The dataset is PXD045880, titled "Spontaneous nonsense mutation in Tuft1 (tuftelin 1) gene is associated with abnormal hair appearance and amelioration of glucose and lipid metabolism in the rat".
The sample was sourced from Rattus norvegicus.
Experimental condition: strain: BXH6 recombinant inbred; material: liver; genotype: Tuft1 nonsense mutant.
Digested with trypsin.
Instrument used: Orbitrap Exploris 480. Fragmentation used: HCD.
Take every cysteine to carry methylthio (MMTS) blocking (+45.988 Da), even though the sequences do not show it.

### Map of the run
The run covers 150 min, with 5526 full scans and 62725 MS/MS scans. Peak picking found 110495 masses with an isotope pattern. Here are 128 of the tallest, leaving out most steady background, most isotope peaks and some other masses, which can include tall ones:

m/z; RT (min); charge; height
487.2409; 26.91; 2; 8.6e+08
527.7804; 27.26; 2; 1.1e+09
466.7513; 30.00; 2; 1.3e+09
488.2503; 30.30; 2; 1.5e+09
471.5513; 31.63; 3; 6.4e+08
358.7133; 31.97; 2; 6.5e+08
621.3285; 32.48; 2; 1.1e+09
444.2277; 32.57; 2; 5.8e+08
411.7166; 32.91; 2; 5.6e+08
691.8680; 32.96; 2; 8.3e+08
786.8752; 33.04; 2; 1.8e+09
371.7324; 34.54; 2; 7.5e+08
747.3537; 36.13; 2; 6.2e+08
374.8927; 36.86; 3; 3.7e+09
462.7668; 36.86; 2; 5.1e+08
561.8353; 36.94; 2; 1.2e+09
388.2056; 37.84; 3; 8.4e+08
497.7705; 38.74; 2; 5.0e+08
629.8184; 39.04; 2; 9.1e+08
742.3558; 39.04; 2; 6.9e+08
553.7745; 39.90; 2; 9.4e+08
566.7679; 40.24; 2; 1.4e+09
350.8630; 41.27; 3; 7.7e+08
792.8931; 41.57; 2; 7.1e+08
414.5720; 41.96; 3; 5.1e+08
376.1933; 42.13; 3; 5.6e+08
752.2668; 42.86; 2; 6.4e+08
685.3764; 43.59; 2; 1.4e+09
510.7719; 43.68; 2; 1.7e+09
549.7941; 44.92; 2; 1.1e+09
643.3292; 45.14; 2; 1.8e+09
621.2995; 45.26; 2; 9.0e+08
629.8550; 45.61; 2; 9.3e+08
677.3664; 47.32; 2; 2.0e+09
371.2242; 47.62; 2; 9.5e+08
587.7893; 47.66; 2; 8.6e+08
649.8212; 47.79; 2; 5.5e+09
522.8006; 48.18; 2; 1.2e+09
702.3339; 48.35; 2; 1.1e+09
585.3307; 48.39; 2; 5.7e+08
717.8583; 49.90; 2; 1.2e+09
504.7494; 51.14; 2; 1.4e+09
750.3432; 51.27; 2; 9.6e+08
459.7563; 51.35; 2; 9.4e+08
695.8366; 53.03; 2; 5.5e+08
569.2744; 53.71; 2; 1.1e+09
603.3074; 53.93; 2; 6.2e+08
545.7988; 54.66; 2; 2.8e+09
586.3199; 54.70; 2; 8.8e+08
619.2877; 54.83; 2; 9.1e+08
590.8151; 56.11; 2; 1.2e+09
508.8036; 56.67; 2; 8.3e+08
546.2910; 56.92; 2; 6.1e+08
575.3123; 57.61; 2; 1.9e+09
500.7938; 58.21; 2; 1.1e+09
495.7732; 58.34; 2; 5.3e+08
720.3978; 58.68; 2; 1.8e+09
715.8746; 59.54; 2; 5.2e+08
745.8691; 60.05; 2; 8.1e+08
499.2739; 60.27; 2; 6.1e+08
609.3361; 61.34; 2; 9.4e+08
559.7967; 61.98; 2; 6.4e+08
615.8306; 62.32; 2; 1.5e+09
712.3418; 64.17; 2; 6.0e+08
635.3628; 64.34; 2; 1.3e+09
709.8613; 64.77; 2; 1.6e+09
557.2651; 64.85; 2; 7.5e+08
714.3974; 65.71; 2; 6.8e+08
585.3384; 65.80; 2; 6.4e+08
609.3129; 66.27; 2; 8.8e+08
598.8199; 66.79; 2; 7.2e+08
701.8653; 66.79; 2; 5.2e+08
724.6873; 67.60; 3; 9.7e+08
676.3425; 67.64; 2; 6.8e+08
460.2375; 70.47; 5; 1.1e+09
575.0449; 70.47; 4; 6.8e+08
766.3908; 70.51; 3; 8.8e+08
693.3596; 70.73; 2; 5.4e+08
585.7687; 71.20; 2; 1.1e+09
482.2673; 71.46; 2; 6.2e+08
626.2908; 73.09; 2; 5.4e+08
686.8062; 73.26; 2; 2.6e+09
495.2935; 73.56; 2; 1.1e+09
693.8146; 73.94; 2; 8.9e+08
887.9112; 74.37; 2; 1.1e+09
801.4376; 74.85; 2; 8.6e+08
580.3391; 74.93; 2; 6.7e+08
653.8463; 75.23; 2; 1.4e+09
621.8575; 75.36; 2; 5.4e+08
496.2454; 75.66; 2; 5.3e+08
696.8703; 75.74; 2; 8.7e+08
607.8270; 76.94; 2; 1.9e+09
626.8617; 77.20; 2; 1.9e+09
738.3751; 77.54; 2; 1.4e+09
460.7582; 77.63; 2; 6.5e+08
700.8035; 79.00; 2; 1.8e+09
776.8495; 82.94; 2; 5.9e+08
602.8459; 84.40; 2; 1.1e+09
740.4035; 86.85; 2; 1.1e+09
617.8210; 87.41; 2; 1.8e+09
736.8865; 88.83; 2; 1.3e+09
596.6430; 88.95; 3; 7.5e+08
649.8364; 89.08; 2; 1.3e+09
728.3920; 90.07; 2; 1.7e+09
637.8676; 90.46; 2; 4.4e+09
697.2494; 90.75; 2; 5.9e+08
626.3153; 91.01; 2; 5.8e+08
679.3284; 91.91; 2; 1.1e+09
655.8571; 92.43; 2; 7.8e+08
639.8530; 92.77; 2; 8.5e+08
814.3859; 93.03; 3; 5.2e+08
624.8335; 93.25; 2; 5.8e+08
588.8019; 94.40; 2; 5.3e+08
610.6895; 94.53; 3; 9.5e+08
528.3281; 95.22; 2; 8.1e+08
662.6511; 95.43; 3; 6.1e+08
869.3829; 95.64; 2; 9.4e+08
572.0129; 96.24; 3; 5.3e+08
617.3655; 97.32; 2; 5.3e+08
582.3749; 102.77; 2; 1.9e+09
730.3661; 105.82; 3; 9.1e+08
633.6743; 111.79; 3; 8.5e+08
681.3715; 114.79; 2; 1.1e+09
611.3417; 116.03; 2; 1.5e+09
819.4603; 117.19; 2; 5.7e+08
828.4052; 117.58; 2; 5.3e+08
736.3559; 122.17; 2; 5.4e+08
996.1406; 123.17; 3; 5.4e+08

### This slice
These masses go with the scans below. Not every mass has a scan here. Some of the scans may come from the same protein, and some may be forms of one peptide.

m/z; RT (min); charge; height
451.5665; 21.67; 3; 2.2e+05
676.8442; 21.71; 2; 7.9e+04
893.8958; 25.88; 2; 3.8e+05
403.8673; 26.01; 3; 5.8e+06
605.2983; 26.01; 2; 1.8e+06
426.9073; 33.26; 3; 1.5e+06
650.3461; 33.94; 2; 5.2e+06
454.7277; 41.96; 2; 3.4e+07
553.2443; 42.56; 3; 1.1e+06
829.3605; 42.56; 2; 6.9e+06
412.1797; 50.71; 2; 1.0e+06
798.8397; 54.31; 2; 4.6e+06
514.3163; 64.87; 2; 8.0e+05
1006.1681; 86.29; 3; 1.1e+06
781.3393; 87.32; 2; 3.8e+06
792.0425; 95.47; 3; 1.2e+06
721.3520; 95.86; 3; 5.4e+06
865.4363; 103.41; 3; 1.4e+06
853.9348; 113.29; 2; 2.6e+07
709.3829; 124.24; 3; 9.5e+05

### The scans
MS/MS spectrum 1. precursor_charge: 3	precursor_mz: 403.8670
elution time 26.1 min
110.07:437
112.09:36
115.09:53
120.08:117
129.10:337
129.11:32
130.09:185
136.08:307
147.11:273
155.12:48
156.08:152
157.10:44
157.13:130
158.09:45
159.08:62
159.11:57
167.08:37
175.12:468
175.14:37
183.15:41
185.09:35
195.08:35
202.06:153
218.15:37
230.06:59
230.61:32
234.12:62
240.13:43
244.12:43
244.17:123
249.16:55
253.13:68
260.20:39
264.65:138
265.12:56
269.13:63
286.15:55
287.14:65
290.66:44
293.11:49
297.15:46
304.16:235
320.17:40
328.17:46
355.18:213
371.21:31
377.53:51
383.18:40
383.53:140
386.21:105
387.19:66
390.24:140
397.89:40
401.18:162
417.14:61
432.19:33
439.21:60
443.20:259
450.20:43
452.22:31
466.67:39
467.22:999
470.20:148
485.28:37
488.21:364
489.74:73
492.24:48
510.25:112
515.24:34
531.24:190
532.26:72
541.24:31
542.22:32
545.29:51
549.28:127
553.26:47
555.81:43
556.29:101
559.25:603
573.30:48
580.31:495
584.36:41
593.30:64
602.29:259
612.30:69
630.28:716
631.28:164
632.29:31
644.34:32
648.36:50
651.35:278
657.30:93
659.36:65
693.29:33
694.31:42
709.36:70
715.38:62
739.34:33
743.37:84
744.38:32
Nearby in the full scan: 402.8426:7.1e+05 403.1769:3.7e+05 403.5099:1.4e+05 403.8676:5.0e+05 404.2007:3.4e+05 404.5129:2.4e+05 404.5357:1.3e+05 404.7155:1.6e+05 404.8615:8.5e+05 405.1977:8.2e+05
Matches:
  REDSAALYER (0.99)
Marked peaks: 112.09 imm. R-NH3 | 129.11 a1+ | 136.08 imm. Y | 158.09 y1-NH3+ | 159.08 internal-SA | 175.12 y1+ | 234.12 y3++ | 265.12 internal-YE-CO | 269.13 b2-NH3+ | 286.15 b2+ | 287.14 y2-NH3+ | 290.66 y4++ | 293.11 internal-YE | 304.16 y2+ | 401.18 b3+ | 450.20 y3-NH3+ | 467.22 y3+ | 470.20 b4-H2O+ | 488.21 b4+ | 541.24 b5-H2O+ | 542.22 b5-NH3+ | 559.25 b5+ | 580.31 y4+ | 602.29 a6+ | 630.28 b6+ | 651.35 y5+ | 743.37 b7+

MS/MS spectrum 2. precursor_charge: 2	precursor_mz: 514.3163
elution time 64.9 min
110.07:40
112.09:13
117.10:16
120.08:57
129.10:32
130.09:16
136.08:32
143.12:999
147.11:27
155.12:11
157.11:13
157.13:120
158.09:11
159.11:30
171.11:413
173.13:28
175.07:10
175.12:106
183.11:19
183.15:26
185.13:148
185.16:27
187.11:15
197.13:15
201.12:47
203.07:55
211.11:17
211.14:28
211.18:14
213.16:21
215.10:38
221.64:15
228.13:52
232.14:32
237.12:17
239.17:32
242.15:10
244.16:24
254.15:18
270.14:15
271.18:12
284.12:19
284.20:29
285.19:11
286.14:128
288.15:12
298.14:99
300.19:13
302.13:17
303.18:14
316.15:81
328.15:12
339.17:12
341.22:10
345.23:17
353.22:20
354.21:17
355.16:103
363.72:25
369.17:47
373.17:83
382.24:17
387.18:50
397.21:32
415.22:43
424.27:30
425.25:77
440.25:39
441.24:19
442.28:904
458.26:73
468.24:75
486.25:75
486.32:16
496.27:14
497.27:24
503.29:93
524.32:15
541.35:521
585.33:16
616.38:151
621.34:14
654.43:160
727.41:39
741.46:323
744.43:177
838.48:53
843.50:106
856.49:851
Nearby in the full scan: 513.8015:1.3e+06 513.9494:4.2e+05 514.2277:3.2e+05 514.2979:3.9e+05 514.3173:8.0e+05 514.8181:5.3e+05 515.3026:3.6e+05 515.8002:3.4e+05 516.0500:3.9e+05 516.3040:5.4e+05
Matches:
  ALVQLSLQR (0.90)
Marked peaks: 112.09 imm. R-NH3 | 157.11 y1-H2O+ | 157.13 a2+ | 158.09 y1-NH3+ | 175.12 y1+ | 185.13 b2+ | 284.20 b3+ | 303.18 y2+ | 363.72 y6-H2O++ | 503.29 y4+ | 616.38 y5+ | 727.41 y6-NH3+ | 744.43 y6+ | 843.50 y7+

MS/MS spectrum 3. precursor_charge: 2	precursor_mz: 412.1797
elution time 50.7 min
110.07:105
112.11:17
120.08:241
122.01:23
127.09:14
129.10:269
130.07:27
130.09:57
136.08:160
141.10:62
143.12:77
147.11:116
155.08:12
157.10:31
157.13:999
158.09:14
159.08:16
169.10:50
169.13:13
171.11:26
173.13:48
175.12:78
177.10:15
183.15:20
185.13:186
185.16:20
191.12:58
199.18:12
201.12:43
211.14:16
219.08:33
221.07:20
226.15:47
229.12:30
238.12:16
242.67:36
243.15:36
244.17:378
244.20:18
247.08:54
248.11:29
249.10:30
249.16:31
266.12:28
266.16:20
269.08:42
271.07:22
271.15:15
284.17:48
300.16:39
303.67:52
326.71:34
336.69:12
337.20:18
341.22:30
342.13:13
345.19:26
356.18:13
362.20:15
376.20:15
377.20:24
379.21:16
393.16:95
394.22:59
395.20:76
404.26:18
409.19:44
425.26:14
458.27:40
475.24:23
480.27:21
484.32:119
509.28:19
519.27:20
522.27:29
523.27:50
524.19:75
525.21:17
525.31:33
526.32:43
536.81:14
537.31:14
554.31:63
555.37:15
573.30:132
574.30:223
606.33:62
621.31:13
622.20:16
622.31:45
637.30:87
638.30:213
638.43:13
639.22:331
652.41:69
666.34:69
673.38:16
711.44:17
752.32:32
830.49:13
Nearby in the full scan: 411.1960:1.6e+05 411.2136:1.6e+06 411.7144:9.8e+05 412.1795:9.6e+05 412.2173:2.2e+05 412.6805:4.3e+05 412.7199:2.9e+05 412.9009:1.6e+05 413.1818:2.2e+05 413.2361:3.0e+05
Matches:
  AIDMCPK (0.99)
Marked peaks: 129.10 y1-H2O+ | 130.09 y1-NH3+ | 147.11 y1+ | 157.13 a2+ | 185.13 b2+ | 226.15 y2-H2O+ | 244.17 y2+ | 300.16 b3+ | 393.16 y3+ | 524.19 y4+ | 622.20 y5-NH3+ | 639.22 y5+ | 752.32 y6+

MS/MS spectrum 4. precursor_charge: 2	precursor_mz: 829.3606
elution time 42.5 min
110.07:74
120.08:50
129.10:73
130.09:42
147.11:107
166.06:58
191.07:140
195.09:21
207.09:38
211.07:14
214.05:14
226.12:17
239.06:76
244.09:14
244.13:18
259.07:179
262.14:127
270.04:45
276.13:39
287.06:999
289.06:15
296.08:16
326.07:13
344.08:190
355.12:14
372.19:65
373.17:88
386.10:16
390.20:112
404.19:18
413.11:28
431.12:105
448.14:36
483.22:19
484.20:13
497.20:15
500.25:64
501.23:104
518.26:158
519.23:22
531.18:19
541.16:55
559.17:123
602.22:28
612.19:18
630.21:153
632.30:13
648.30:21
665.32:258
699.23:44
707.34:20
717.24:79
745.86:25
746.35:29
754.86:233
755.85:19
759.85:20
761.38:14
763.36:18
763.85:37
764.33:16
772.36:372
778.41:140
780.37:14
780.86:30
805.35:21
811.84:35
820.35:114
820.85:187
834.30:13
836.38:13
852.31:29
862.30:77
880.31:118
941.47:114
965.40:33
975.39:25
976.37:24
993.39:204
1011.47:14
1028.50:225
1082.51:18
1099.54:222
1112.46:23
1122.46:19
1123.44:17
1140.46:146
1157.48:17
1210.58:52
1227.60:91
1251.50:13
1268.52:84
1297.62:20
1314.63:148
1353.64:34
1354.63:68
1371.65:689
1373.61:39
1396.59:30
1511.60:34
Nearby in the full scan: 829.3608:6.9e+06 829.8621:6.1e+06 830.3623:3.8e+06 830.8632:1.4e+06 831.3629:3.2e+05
Matches:
  CHGSQASYLFQQDK (0.99)
Marked peaks: 110.07 imm. H | 120.08 imm. F | 129.10 y1-H2O+ | 130.09 y1-NH3+ | 147.11 y1+ | 195.09 internal-HG | 244.09 internal-QD | 244.13 y2-H2O+ | 259.07 a2+ | 262.14 y2+ | 276.13 internal-FQ | 287.06 b2+ | 326.07 b3-H2O+ | 344.08 b3+ | 372.19 y3-H2O+ | 373.17 y3-NH3+ | 390.20 y3+ | 404.19 internal-FQQ | 413.11 b4-H2O+ | 431.12 b4+ | 497.20 b9++ | 500.25 y4-H2O+ | 501.23 y4-NH3+ | 518.26 y4+ | 531.18 a5+ | 541.16 b5-H2O+ | 559.17 b5+ | 602.22 a6+ | 630.21 b6+ | 648.30 y5-NH3+ | 665.32 y5+ | 699.23 b7-H2O+ | 717.24 b7+ | 745.86 y13-H2O++ | 746.35 y13-NH3++ | 754.86 y13++ | 761.38 y6-NH3+ | 778.41 y6+ | 820.35 precursor-H2O++ | 820.85 precursor-NH3++ | 852.31 a8+ | 862.30 b8-H2O+ | 880.31 b8+ | 941.47 y7+ | 965.40 a9+ | 976.37 b9-NH3+ | 993.39 b9+ | 1011.47 y8-NH3+ | 1028.50 y8+ | 1082.51 y9-NH3+ | 1099.54 y9+ | 1112.46 a10+ | 1122.46 b10-H2O+ | 1140.46 b10+ | 1210.58 y10-NH3+ | 1227.60 y10+ | 1251.50 b11-NH3+ | 1268.52 b11+ | 1314.63 y11+ | 1353.64 y12-H2O+ | 1354.63 y12-NH3+ | 1371.65 y12+ | 1396.59 b12+ | 1511.60 b13+

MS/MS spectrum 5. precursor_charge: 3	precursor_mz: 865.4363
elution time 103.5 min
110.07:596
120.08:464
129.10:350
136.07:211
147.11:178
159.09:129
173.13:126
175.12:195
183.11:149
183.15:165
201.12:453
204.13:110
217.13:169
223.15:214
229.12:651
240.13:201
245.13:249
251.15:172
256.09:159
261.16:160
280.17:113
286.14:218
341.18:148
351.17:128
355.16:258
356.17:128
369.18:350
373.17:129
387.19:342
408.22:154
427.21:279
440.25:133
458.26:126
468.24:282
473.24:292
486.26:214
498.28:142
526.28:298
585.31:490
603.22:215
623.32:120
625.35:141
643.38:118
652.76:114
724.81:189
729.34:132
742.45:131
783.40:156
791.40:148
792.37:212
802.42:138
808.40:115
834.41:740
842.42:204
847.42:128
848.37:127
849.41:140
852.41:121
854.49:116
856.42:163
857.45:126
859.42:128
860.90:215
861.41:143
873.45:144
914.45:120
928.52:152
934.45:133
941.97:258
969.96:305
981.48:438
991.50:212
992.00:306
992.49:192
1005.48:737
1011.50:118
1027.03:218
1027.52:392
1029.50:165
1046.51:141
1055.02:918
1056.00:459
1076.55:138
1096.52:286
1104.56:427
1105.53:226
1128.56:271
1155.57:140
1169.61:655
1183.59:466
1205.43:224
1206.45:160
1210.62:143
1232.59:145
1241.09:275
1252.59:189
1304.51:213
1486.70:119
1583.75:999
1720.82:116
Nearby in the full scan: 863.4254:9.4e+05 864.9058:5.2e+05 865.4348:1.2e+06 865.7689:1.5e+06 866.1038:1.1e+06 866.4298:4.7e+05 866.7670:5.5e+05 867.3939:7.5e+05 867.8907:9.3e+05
Matches:
  LDGTVVAAFHPSFGVDFPNSQFNK (0.90)
Marked peaks: 110.07 imm. H | 120.08 imm. F | 129.10 y1-H2O+ | 147.11 y1+ | 201.12 a2+ | 217.13 internal-FP-CO | 229.12 b2+ | 245.13 internal-FP | 261.16 y2+ | 286.14 b3+ | 356.17 internal-AFH | 369.18 y6++ | 373.17 internal-DGTV | 387.19 b4+ | 408.22 y3+ | 427.21 internal-AAFH | 458.26 a5+ | 468.24 b5-H2O+ | 486.26 b5+ | 623.32 y5+ | 792.37 y14++ | 834.41 y7+ | 852.41 y15-NH3++ | 859.42 precursor-H2O+++ | 860.90 y15++ | 934.45 y16++ | 969.96 y17++ | 981.48 y8+ | 1005.48 y18++ | 1046.51 y19-NH3++ | 1055.02 y19++ | 1096.52 y9+ | 1104.56 y20++ | 1183.59 y22++ | 1232.59 y23-NH3++ | 1241.09 y23++ | 1252.59 y11+ | 1486.70 y13+ | 1583.75 y14+ | 1720.82 y15+

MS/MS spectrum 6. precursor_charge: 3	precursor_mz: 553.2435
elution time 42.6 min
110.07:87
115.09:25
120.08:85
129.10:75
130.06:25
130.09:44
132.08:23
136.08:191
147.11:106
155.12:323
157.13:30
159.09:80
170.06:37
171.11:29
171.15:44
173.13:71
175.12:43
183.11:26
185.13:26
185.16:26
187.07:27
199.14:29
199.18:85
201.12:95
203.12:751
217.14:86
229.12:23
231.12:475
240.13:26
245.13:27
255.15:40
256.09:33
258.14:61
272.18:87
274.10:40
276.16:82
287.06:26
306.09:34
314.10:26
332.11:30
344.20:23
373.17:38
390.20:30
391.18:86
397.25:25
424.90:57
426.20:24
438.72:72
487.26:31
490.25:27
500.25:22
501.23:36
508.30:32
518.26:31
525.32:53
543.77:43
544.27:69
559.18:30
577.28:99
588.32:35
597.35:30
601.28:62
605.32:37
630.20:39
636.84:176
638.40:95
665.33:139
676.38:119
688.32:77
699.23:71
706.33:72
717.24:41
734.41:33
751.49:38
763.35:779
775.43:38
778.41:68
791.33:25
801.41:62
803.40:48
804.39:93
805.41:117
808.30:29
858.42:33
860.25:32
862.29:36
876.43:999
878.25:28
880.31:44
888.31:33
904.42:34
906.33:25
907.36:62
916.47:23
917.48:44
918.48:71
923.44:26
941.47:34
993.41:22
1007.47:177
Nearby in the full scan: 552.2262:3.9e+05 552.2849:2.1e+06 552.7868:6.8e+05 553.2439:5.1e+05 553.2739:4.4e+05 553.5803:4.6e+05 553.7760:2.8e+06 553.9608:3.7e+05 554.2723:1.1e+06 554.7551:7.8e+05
Same neutral mass as scan 4, in a different charge state and at about the same time. Recurring here: that scan's b7+, b8+, y1+, y3+, y4+, y5+, y6+ and y7+.
Matches:
  CHGSQASYLFQQDK (0.90)
Marked peaks: 110.07 imm. H | 120.08 imm. F | 129.10 y1-H2O+ | 130.09 y1-NH3+ | 136.08 imm. Y | 147.11 y1+ | 287.06 b2+ | 373.17 y3-NH3+ | 390.20 y3+ | 500.25 y4-H2O+ | 501.23 y4-NH3+ | 518.26 y4+ | 559.18 b5+ | 665.33 y5+ | 699.23 b7-H2O+ | 717.24 b7+ | 778.41 y6+ | 862.29 b8-H2O+ | 880.31 b8+ | 941.47 y7+
Likely co-fragmented peptide: VMIGESVDEK/2 at m/z 553.78, with 231.12 b2+ | 344.20 b3+ | 391.18 y3+ | 490.25 y4+ | 577.28 y5+ | 706.33 y6+ | 763.35 y7+ | 876.43 y8+ | 1007.47 y9+

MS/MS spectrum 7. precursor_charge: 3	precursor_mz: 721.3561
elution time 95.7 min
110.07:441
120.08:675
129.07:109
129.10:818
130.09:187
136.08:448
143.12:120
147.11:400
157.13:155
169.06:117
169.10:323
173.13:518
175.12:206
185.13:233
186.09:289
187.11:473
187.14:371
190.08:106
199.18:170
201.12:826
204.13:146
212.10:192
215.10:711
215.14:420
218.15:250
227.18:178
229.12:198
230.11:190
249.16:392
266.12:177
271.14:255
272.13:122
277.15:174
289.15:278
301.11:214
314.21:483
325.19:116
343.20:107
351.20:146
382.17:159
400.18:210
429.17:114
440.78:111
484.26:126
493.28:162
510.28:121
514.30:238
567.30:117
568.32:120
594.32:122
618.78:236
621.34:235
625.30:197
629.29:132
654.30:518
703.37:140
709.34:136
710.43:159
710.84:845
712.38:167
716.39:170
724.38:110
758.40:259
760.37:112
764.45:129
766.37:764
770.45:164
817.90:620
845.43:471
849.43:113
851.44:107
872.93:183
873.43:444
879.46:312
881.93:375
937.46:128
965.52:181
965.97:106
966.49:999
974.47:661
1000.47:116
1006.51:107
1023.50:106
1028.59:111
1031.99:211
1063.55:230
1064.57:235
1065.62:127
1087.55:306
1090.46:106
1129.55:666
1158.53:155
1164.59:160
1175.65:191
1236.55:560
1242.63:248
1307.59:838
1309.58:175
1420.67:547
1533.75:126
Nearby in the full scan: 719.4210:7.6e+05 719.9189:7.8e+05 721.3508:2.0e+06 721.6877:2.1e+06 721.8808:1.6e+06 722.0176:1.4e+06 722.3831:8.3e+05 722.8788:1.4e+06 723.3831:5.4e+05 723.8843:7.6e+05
Matches:
  VDGQQTIIACIESHQFQAK (0.99)
Marked peaks: 110.07 imm. H | 120.08 imm. F | 129.10 y1-H2O+ | 130.09 y1-NH3+ | 147.11 y1+ | 157.13 internal-IA-CO | 185.13 internal-IA | 186.09 internal-GQ | 187.11 a2+ | 187.14 internal-TI-CO | 199.18 internal-II-CO | 201.12 y2-NH3+ | 212.10 internal-QT-H2O | 215.10 b2+ | 215.14 internal-TI | 218.15 y2+ | 227.18 internal-II | 230.11 internal-QT | 266.12 internal-HQ | 272.13 b3+ | 301.11 internal-DGQ | 325.19 internal-QTI-H2O | 343.20 internal-QTI | 382.17 b4-H2O+ | 400.18 b4+ | 429.17 internal-DGQQ | 493.28 y4+ | 618.78 y10++ | 621.34 y5+ | 629.29 b6+ | 654.30 y11++ | 710.84 y12++ | 758.40 y6+ | 817.90 y14++ | 845.43 y7+ | 872.93 y15-H2O++ | 873.43 y15-NH3++ | 881.93 y15++ | 965.97 y17-NH3++ | 974.47 y8+ | 1031.99 y18++ | 1087.55 y9+ | 1236.55 y10+ | 1307.59 y11+ | 1420.67 y12+ | 1533.75 y13+

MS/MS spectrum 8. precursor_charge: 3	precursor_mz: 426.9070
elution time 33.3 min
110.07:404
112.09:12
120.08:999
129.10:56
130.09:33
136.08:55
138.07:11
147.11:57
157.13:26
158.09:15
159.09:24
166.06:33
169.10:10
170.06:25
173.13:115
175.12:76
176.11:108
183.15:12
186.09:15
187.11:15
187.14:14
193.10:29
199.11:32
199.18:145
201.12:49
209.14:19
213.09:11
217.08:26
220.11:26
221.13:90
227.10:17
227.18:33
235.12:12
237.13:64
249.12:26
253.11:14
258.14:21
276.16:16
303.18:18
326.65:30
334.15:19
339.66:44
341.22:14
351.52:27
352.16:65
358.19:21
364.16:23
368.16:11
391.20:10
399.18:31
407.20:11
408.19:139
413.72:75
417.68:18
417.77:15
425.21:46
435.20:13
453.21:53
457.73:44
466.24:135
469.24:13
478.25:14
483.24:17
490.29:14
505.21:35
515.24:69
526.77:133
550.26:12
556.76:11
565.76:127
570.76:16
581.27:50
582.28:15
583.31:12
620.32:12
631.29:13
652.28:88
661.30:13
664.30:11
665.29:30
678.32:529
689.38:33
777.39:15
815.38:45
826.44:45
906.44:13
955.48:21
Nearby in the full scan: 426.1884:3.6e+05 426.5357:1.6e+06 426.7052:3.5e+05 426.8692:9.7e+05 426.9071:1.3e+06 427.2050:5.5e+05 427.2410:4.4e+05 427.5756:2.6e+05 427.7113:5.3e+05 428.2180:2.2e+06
Matches:
  LLPEHAQTLEK (0.99)
Marked peaks: 110.07 imm. H | 129.10 y1-H2O+ | 130.09 y1-NH3+ | 147.11 y1+ | 199.18 a2+ | 227.18 b2+ | 237.13 y4-NH3++ | 258.14 y2-H2O+ | 276.16 y2+ | 351.52 y9+++ | 413.72 y7++ | 469.24 y8-H2O++ | 478.25 y8++ | 490.29 y4+ | 526.77 y9++ | 583.31 y10++ | 664.30 internal-PEHAQT | 689.38 y6+ | 826.44 y7+ | 955.48 y8+

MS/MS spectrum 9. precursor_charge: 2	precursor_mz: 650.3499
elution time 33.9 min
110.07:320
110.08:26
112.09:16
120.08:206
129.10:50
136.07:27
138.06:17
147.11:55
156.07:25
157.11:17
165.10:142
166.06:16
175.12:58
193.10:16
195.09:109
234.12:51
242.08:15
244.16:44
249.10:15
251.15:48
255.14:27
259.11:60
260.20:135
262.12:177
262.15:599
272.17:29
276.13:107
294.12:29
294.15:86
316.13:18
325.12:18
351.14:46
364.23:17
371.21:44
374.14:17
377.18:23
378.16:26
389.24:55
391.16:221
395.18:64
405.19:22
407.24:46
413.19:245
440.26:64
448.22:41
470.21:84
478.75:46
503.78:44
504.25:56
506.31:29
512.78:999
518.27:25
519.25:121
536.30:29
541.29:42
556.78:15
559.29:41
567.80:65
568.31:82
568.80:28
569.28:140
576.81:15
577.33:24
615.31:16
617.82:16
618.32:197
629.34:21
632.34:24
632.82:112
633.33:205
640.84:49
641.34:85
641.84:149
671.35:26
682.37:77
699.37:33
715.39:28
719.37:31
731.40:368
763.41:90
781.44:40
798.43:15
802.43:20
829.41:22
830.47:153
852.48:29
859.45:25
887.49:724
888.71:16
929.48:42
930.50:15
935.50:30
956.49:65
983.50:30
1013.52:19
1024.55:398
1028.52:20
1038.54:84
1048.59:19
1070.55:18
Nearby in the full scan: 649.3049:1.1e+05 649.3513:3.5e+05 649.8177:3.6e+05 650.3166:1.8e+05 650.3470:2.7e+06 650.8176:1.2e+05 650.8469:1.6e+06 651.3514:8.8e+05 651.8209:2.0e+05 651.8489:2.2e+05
Matches:
  FQHGVIVAADSR (0.90)
Marked peaks: 110.07 imm. H | 112.09 imm. R-NH3 | 120.08 imm. F | 157.11 y1-H2O+ | 175.12 y1+ | 195.09 internal-HG | 259.11 b2-NH3+ | 262.15 y2+ | 276.13 b2+ | 294.15 internal-HGV | 377.18 y3+ | 395.18 b3-H2O+ | 413.19 b3+ | 448.22 y4+ | 470.21 b4+ | 503.78 y10-H2O++ | 512.78 y10++ | 519.25 y5+ | 541.29 a5+ | 567.80 y11-H2O++ | 568.31 y11-H2O++ 13C | 569.28 b5+ | 576.81 y11++ | 618.32 y6+ | 641.34 precursor-H2O++ | 641.84 precursor-NH3++ | 682.37 b6+ | 731.40 y7+ | 781.44 b7+ | 830.47 y8+ | 852.48 b8+ | 887.49 y9+ | 1024.55 y10+ | 1038.54 b10+

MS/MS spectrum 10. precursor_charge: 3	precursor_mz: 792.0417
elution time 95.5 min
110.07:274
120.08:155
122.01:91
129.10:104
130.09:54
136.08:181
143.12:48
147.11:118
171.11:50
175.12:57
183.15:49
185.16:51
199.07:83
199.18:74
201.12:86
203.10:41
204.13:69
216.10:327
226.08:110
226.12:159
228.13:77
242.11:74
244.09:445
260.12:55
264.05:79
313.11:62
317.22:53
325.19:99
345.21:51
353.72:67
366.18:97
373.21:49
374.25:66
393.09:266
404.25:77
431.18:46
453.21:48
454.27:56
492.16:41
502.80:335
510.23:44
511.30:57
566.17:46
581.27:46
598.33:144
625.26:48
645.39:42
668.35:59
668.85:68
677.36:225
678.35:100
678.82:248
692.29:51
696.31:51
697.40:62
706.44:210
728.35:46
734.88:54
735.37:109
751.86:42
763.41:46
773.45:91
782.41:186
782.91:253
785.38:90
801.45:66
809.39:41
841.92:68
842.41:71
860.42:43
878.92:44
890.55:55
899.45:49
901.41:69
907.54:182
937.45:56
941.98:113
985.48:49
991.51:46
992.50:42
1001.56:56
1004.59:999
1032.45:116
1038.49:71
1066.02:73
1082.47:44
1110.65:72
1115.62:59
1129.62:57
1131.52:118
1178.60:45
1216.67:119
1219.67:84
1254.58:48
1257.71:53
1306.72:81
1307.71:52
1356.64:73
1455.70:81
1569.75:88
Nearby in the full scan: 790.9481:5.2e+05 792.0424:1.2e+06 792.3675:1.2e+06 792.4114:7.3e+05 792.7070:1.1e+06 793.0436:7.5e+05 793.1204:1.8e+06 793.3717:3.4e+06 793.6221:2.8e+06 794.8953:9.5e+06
Matches:
  NECVSLINCSSQPPLVSHGIGK (0.99)
Marked peaks: 110.07 imm. H | 129.10 y1-H2O+ | 130.09 y1-NH3+ | 143.12 internal-GI-CO | 147.11 y1+ | 171.11 internal-GI | 201.12 internal-SL | 204.13 y2+ | 216.10 a2+ | 226.08 b2-H2O+ | 226.12 internal-QP | 228.13 internal-IN | 244.09 b2+ | 264.05 internal-NC | 317.22 y3+ | 393.09 b3+ | 454.27 y9++ | 492.16 b4+ | 502.80 y10++ | 511.30 y5+ | 598.33 y6+ | 697.40 y7+ | 728.35 y14++ | 785.38 y15++ | 841.92 y16++ | 907.54 y9+ | 941.98 y18++ | 991.51 y19++ | 1004.59 y10+ | 1066.02 y20++ | 1115.62 y11-NH3+ | 1219.67 y12+ | 1306.72 y13+ | 1455.70 y14+ | 1569.75 y15+

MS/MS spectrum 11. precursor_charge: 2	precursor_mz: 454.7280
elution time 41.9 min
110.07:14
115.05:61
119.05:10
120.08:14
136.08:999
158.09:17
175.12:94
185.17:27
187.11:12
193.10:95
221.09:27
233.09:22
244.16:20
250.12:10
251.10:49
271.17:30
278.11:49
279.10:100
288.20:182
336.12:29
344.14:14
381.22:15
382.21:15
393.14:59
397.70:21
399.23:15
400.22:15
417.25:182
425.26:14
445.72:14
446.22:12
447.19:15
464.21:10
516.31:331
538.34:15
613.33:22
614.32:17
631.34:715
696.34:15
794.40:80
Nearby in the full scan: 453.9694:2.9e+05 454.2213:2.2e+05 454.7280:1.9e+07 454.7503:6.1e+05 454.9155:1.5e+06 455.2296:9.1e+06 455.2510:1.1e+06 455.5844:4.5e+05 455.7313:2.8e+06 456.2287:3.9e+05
Matches:
  GGYDVEIR (0.99)
Marked peaks: 115.05 b2+ | 136.08 imm. Y | 158.09 y1-NH3+ | 175.12 y1+ | 193.10 internal-GY-CO | 221.09 internal-GY | 250.12 a3+ | 251.10 internal-YD-CO | 271.17 y2-NH3+ | 278.11 b3+ | 279.10 internal-YD | 288.20 y2+ | 336.12 internal-GYD | 344.14 internal-DVE | 393.14 b4+ | 397.70 y6++ | 399.23 y3-H2O+ | 400.22 y3-NH3+ | 417.25 y3+ | 445.72 precursor-H2O++ | 446.22 precursor-NH3++ | 516.31 y4+ | 613.33 y5-H2O+ | 631.34 y5+ | 794.40 y6+

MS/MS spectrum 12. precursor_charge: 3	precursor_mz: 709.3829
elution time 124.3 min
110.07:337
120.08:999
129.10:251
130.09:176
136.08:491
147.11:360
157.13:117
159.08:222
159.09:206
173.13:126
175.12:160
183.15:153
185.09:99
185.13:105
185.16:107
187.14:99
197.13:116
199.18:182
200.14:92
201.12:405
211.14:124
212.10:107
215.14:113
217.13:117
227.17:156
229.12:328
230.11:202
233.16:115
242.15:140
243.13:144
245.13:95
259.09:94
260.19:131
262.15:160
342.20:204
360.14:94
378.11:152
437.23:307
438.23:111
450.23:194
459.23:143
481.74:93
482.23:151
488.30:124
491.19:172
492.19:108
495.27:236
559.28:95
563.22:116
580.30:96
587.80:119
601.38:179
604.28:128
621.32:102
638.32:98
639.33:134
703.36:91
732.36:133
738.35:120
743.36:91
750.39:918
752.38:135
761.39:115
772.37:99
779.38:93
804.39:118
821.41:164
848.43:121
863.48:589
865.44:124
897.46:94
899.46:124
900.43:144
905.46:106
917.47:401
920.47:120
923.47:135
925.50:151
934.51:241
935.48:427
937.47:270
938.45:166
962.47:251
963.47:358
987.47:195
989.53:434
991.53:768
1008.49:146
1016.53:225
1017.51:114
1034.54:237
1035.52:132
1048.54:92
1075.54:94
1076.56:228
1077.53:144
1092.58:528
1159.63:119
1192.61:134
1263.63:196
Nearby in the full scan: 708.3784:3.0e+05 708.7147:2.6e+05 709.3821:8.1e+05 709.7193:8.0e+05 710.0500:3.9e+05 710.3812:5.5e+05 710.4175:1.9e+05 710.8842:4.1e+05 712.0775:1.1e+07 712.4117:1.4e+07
Matches:
  IWHPNISSVTGAICLDILK (0.90)
Marked peaks: 110.07 imm. H | 129.10 y1-H2O+ | 130.09 y1-NH3+ | 147.11 y1+ | 159.09 imm. W | 187.14 y3++ | 212.10 internal-TGA-H2O | 230.11 internal-TGA | 242.15 internal-GAI | 260.19 y2+ | 342.20 internal-LDI | 437.23 b3+ | 459.23 b8-H2O++ | 488.30 y4+ | 559.28 b10-H2O++ | 587.80 b11-H2O++ | 601.38 y5+ | 703.36 precursor-H2O+++ | 750.39 y6+ | 848.43 b7+ | 863.48 y7+ | 905.46 y17-NH3++ | 917.47 b8-H2O+ | 934.51 y8+ | 935.48 b8+ | 991.53 y9+ | 1016.53 b9-H2O+ | 1017.51 b9-NH3+ | 1034.54 b9+ | 1075.54 y10-NH3+ | 1092.58 y10+ | 1192.61 b11+ | 1263.63 b12+

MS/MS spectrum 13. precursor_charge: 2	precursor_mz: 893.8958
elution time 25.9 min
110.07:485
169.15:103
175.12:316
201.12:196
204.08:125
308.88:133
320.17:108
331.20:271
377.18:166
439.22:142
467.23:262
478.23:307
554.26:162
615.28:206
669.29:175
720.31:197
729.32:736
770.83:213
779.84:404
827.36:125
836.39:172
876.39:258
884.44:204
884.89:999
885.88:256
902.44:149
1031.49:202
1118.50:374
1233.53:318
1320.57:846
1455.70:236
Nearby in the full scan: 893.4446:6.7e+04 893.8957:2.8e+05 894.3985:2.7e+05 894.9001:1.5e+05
Matches:
  DLTHSDSESSLHTSDR (0.99)
Marked peaks: 110.07 imm. H | 175.12 y1+ | 201.12 a2+ | 377.18 y3+ | 467.23 b4+ | 478.23 y4+ | 554.26 b5+ | 615.28 y5+ | 669.29 b6+ | 720.31 y13-H2O++ | 729.32 y13++ | 770.83 y14-H2O++ | 779.84 y14++ | 827.36 y15-H2O++ | 836.39 y15++ | 884.44 y8-H2O+ | 884.89 precursor-H2O++ | 902.44 y8+ | 1031.49 y9+ | 1118.50 y10+ | 1233.53 y11+ | 1320.57 y12+

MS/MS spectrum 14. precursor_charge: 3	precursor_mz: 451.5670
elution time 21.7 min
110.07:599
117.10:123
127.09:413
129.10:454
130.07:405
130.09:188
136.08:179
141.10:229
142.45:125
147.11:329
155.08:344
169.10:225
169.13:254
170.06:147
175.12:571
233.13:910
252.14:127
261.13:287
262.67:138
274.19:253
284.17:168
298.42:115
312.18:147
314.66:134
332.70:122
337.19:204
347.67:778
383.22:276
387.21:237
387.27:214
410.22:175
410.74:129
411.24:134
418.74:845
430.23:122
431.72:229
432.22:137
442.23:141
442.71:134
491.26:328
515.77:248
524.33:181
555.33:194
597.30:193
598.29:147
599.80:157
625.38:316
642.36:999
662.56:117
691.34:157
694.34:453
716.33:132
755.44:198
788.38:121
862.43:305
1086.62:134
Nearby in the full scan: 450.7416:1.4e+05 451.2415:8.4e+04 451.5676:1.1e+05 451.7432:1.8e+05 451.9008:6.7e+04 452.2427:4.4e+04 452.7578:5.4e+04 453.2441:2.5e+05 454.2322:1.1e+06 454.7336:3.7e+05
Matches:
  GPPAPAPAPGGGGGHR (0.99)
Marked peaks: 110.07 imm. H | 127.09 a2+ | 155.08 b2+ | 175.12 y1+ | 252.14 b3+ | 312.18 y2+ | 337.19 internal-PAPA | 347.67 y8++ | 431.72 y10++ | 491.26 b6+ | 515.77 y12++ | 597.30 y7+ | 599.80 y14++ | 694.34 y8+ | 862.43 y10+

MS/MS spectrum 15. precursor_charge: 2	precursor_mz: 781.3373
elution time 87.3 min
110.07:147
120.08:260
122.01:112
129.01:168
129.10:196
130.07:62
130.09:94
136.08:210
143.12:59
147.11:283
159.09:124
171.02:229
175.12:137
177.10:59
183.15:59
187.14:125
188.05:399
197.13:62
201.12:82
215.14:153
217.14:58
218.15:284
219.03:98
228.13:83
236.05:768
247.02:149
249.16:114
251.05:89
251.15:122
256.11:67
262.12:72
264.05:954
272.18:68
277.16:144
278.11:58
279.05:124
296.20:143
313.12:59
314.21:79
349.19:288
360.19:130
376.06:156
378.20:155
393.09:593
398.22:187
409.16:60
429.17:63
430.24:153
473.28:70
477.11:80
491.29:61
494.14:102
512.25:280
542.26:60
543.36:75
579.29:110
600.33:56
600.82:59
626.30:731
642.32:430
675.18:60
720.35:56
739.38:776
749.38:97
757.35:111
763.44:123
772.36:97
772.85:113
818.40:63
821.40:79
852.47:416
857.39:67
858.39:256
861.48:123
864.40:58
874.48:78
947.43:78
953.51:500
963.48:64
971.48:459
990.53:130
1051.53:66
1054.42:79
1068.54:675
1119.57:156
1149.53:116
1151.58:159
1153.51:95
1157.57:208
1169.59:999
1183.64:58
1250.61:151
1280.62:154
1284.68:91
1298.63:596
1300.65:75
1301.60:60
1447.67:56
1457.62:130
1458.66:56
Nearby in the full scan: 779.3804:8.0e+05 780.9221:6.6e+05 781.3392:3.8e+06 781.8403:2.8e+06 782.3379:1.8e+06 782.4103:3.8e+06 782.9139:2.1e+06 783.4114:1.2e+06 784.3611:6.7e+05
Matches:
  NCETDTLINYMAK (0.99)
Marked peaks: 129.10 y1-H2O+ | 130.09 y1-NH3+ | 136.08 imm. Y | 147.11 y1+ | 187.14 internal-TL-CO | 197.13 internal-TL-H2O | 201.12 y2-NH3+ | 215.14 internal-TL | 218.15 y2+ | 228.13 internal-IN | 236.05 a2+ | 247.02 b2-NH3+ | 251.05 internal-CE-CO | 264.05 b2+ | 278.11 internal-NY | 279.05 internal-CE | 349.19 y3+ | 376.06 b3-NH3+ | 393.09 b3+ | 477.11 b4-NH3+ | 494.14 b4+ | 512.25 y4+ | 626.30 y5+ | 739.38 y6+ | 852.47 y7+ | 953.51 y8+ | 1068.54 y9+ | 1151.58 y10-H2O+ | 1169.59 y10+ | 1280.62 y11-H2O+ | 1298.63 y11+

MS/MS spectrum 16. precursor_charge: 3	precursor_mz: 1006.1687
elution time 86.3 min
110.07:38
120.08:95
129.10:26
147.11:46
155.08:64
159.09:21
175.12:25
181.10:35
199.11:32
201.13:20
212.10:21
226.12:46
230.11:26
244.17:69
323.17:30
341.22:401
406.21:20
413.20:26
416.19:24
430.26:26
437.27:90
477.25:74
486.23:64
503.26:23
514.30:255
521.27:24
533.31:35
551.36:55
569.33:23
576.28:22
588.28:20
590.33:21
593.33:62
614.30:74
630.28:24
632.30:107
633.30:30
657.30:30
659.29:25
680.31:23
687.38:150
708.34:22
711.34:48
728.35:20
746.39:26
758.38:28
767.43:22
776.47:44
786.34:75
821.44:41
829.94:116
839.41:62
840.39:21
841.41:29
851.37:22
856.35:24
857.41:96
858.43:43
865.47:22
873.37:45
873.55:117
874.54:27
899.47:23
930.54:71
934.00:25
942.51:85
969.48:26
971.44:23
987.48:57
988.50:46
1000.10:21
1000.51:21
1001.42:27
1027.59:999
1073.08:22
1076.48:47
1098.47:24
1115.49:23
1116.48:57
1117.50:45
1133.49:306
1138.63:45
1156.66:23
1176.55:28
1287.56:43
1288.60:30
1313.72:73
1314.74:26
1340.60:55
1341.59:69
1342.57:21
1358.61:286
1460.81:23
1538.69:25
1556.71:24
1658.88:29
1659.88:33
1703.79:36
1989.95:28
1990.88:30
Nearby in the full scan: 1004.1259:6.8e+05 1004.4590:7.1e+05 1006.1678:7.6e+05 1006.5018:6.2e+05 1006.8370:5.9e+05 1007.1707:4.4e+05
Matches:
  GPQPNYESPYPGAPTFGTQPGPPQPLPPK (0.99)
Marked peaks: 120.08 imm. F | 129.10 y1-H2O+ | 147.11 y1+ | 155.08 b2+ | 181.10 internal-PT-H2O | 199.11 internal-PT | 226.12 internal-PQ | 230.11 internal-TQ | 244.17 y2+ | 323.17 internal-PQP | 341.22 y3+ | 437.27 y8++ | 477.25 internal-PGPPQ | 486.23 internal-PYPGA | 514.30 y10++ | 533.31 internal-PPQPL | 551.36 y5+ | 632.30 internal-PTFGTQ | 657.30 b6+ | 776.47 y7+ | 786.34 b7+ | 821.44 y16-NH3++ | 829.94 y16++ | 856.35 b8-NH3+ | 865.47 y17++ | 873.37 b8+ | 930.54 y9+ | 934.00 y19-NH3++ | 942.51 y19++ | 1027.59 y10+ | 1115.49 b10-H2O+ | 1116.48 b10-NH3+ | 1133.49 b10+ | 1138.63 y11-NH3+ | 1287.56 b12+ | 1313.72 y13+ | 1340.60 b13-H2O+ | 1341.59 b13-NH3+ | 1358.61 b13+ | 1460.81 y14+ | 1538.69 b15-H2O+ | 1556.71 b15+ | 1658.88 y16+ | 1659.88 y16+ 13C | 1703.79 b16+

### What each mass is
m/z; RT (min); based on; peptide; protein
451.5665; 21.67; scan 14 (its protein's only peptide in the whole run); GPPAPAPAPGGGGGHR; Zfpm1 (rests on one peptide)
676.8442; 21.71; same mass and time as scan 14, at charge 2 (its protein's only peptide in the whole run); GPPAPAPAPGGGGGHR; Zfpm1 (rests on one peptide)
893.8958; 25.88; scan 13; DLTHSDSESSLHTSDR; Stim1
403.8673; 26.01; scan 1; REDSAALYER; Dmgdh
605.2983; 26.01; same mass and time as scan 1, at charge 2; REDSAALYER; Dmgdh
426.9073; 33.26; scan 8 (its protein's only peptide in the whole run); LLPEHAQTLEK; F8a1 (rests on one peptide)
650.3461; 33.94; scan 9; FQHGVIVAADSR; Psmb5
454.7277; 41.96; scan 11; GGYDVEIR; Dmgdh
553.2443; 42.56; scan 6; CHGSQASYLFQQDK; Csad
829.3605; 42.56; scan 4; CHGSQASYLFQQDK; Csad
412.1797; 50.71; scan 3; AIDMCPK; Dnajc7
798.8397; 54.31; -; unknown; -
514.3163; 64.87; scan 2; ALVQLSLQR; Ermp1
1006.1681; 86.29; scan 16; GPQPNYESPYPGAPTFGTQPGPPQPLPPK; Sec24c
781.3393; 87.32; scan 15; NCETDTLINYMAK; Sec24c
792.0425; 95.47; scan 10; NECVSLINCSSQPPLVSHGIGK; Stau1
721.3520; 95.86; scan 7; VDGQQTIIACIESHQFQAK; Capza2
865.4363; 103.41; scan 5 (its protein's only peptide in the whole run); LDGTVVAAFHPSFGVDFPNSQFNK; Nectin2 (rests on one peptide)
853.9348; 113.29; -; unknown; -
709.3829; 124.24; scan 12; IWHPNISSVTGAICLDILK; Ube2k

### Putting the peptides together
- Scans 1 and 11: 2 peptides of Dimethylglycine dehydrogenase, mitochondrial (Dmgdh, Q63342). These scans cover residues 607-614 and 681-690 of its 857 residues.
- Scans 15 and 16: 2 peptides of SEC24 homolog C, COPII coat complex component (Sec24c, A0A0G2K626). These scans cover residues 292-320 and 865-877 of its 1118 residues.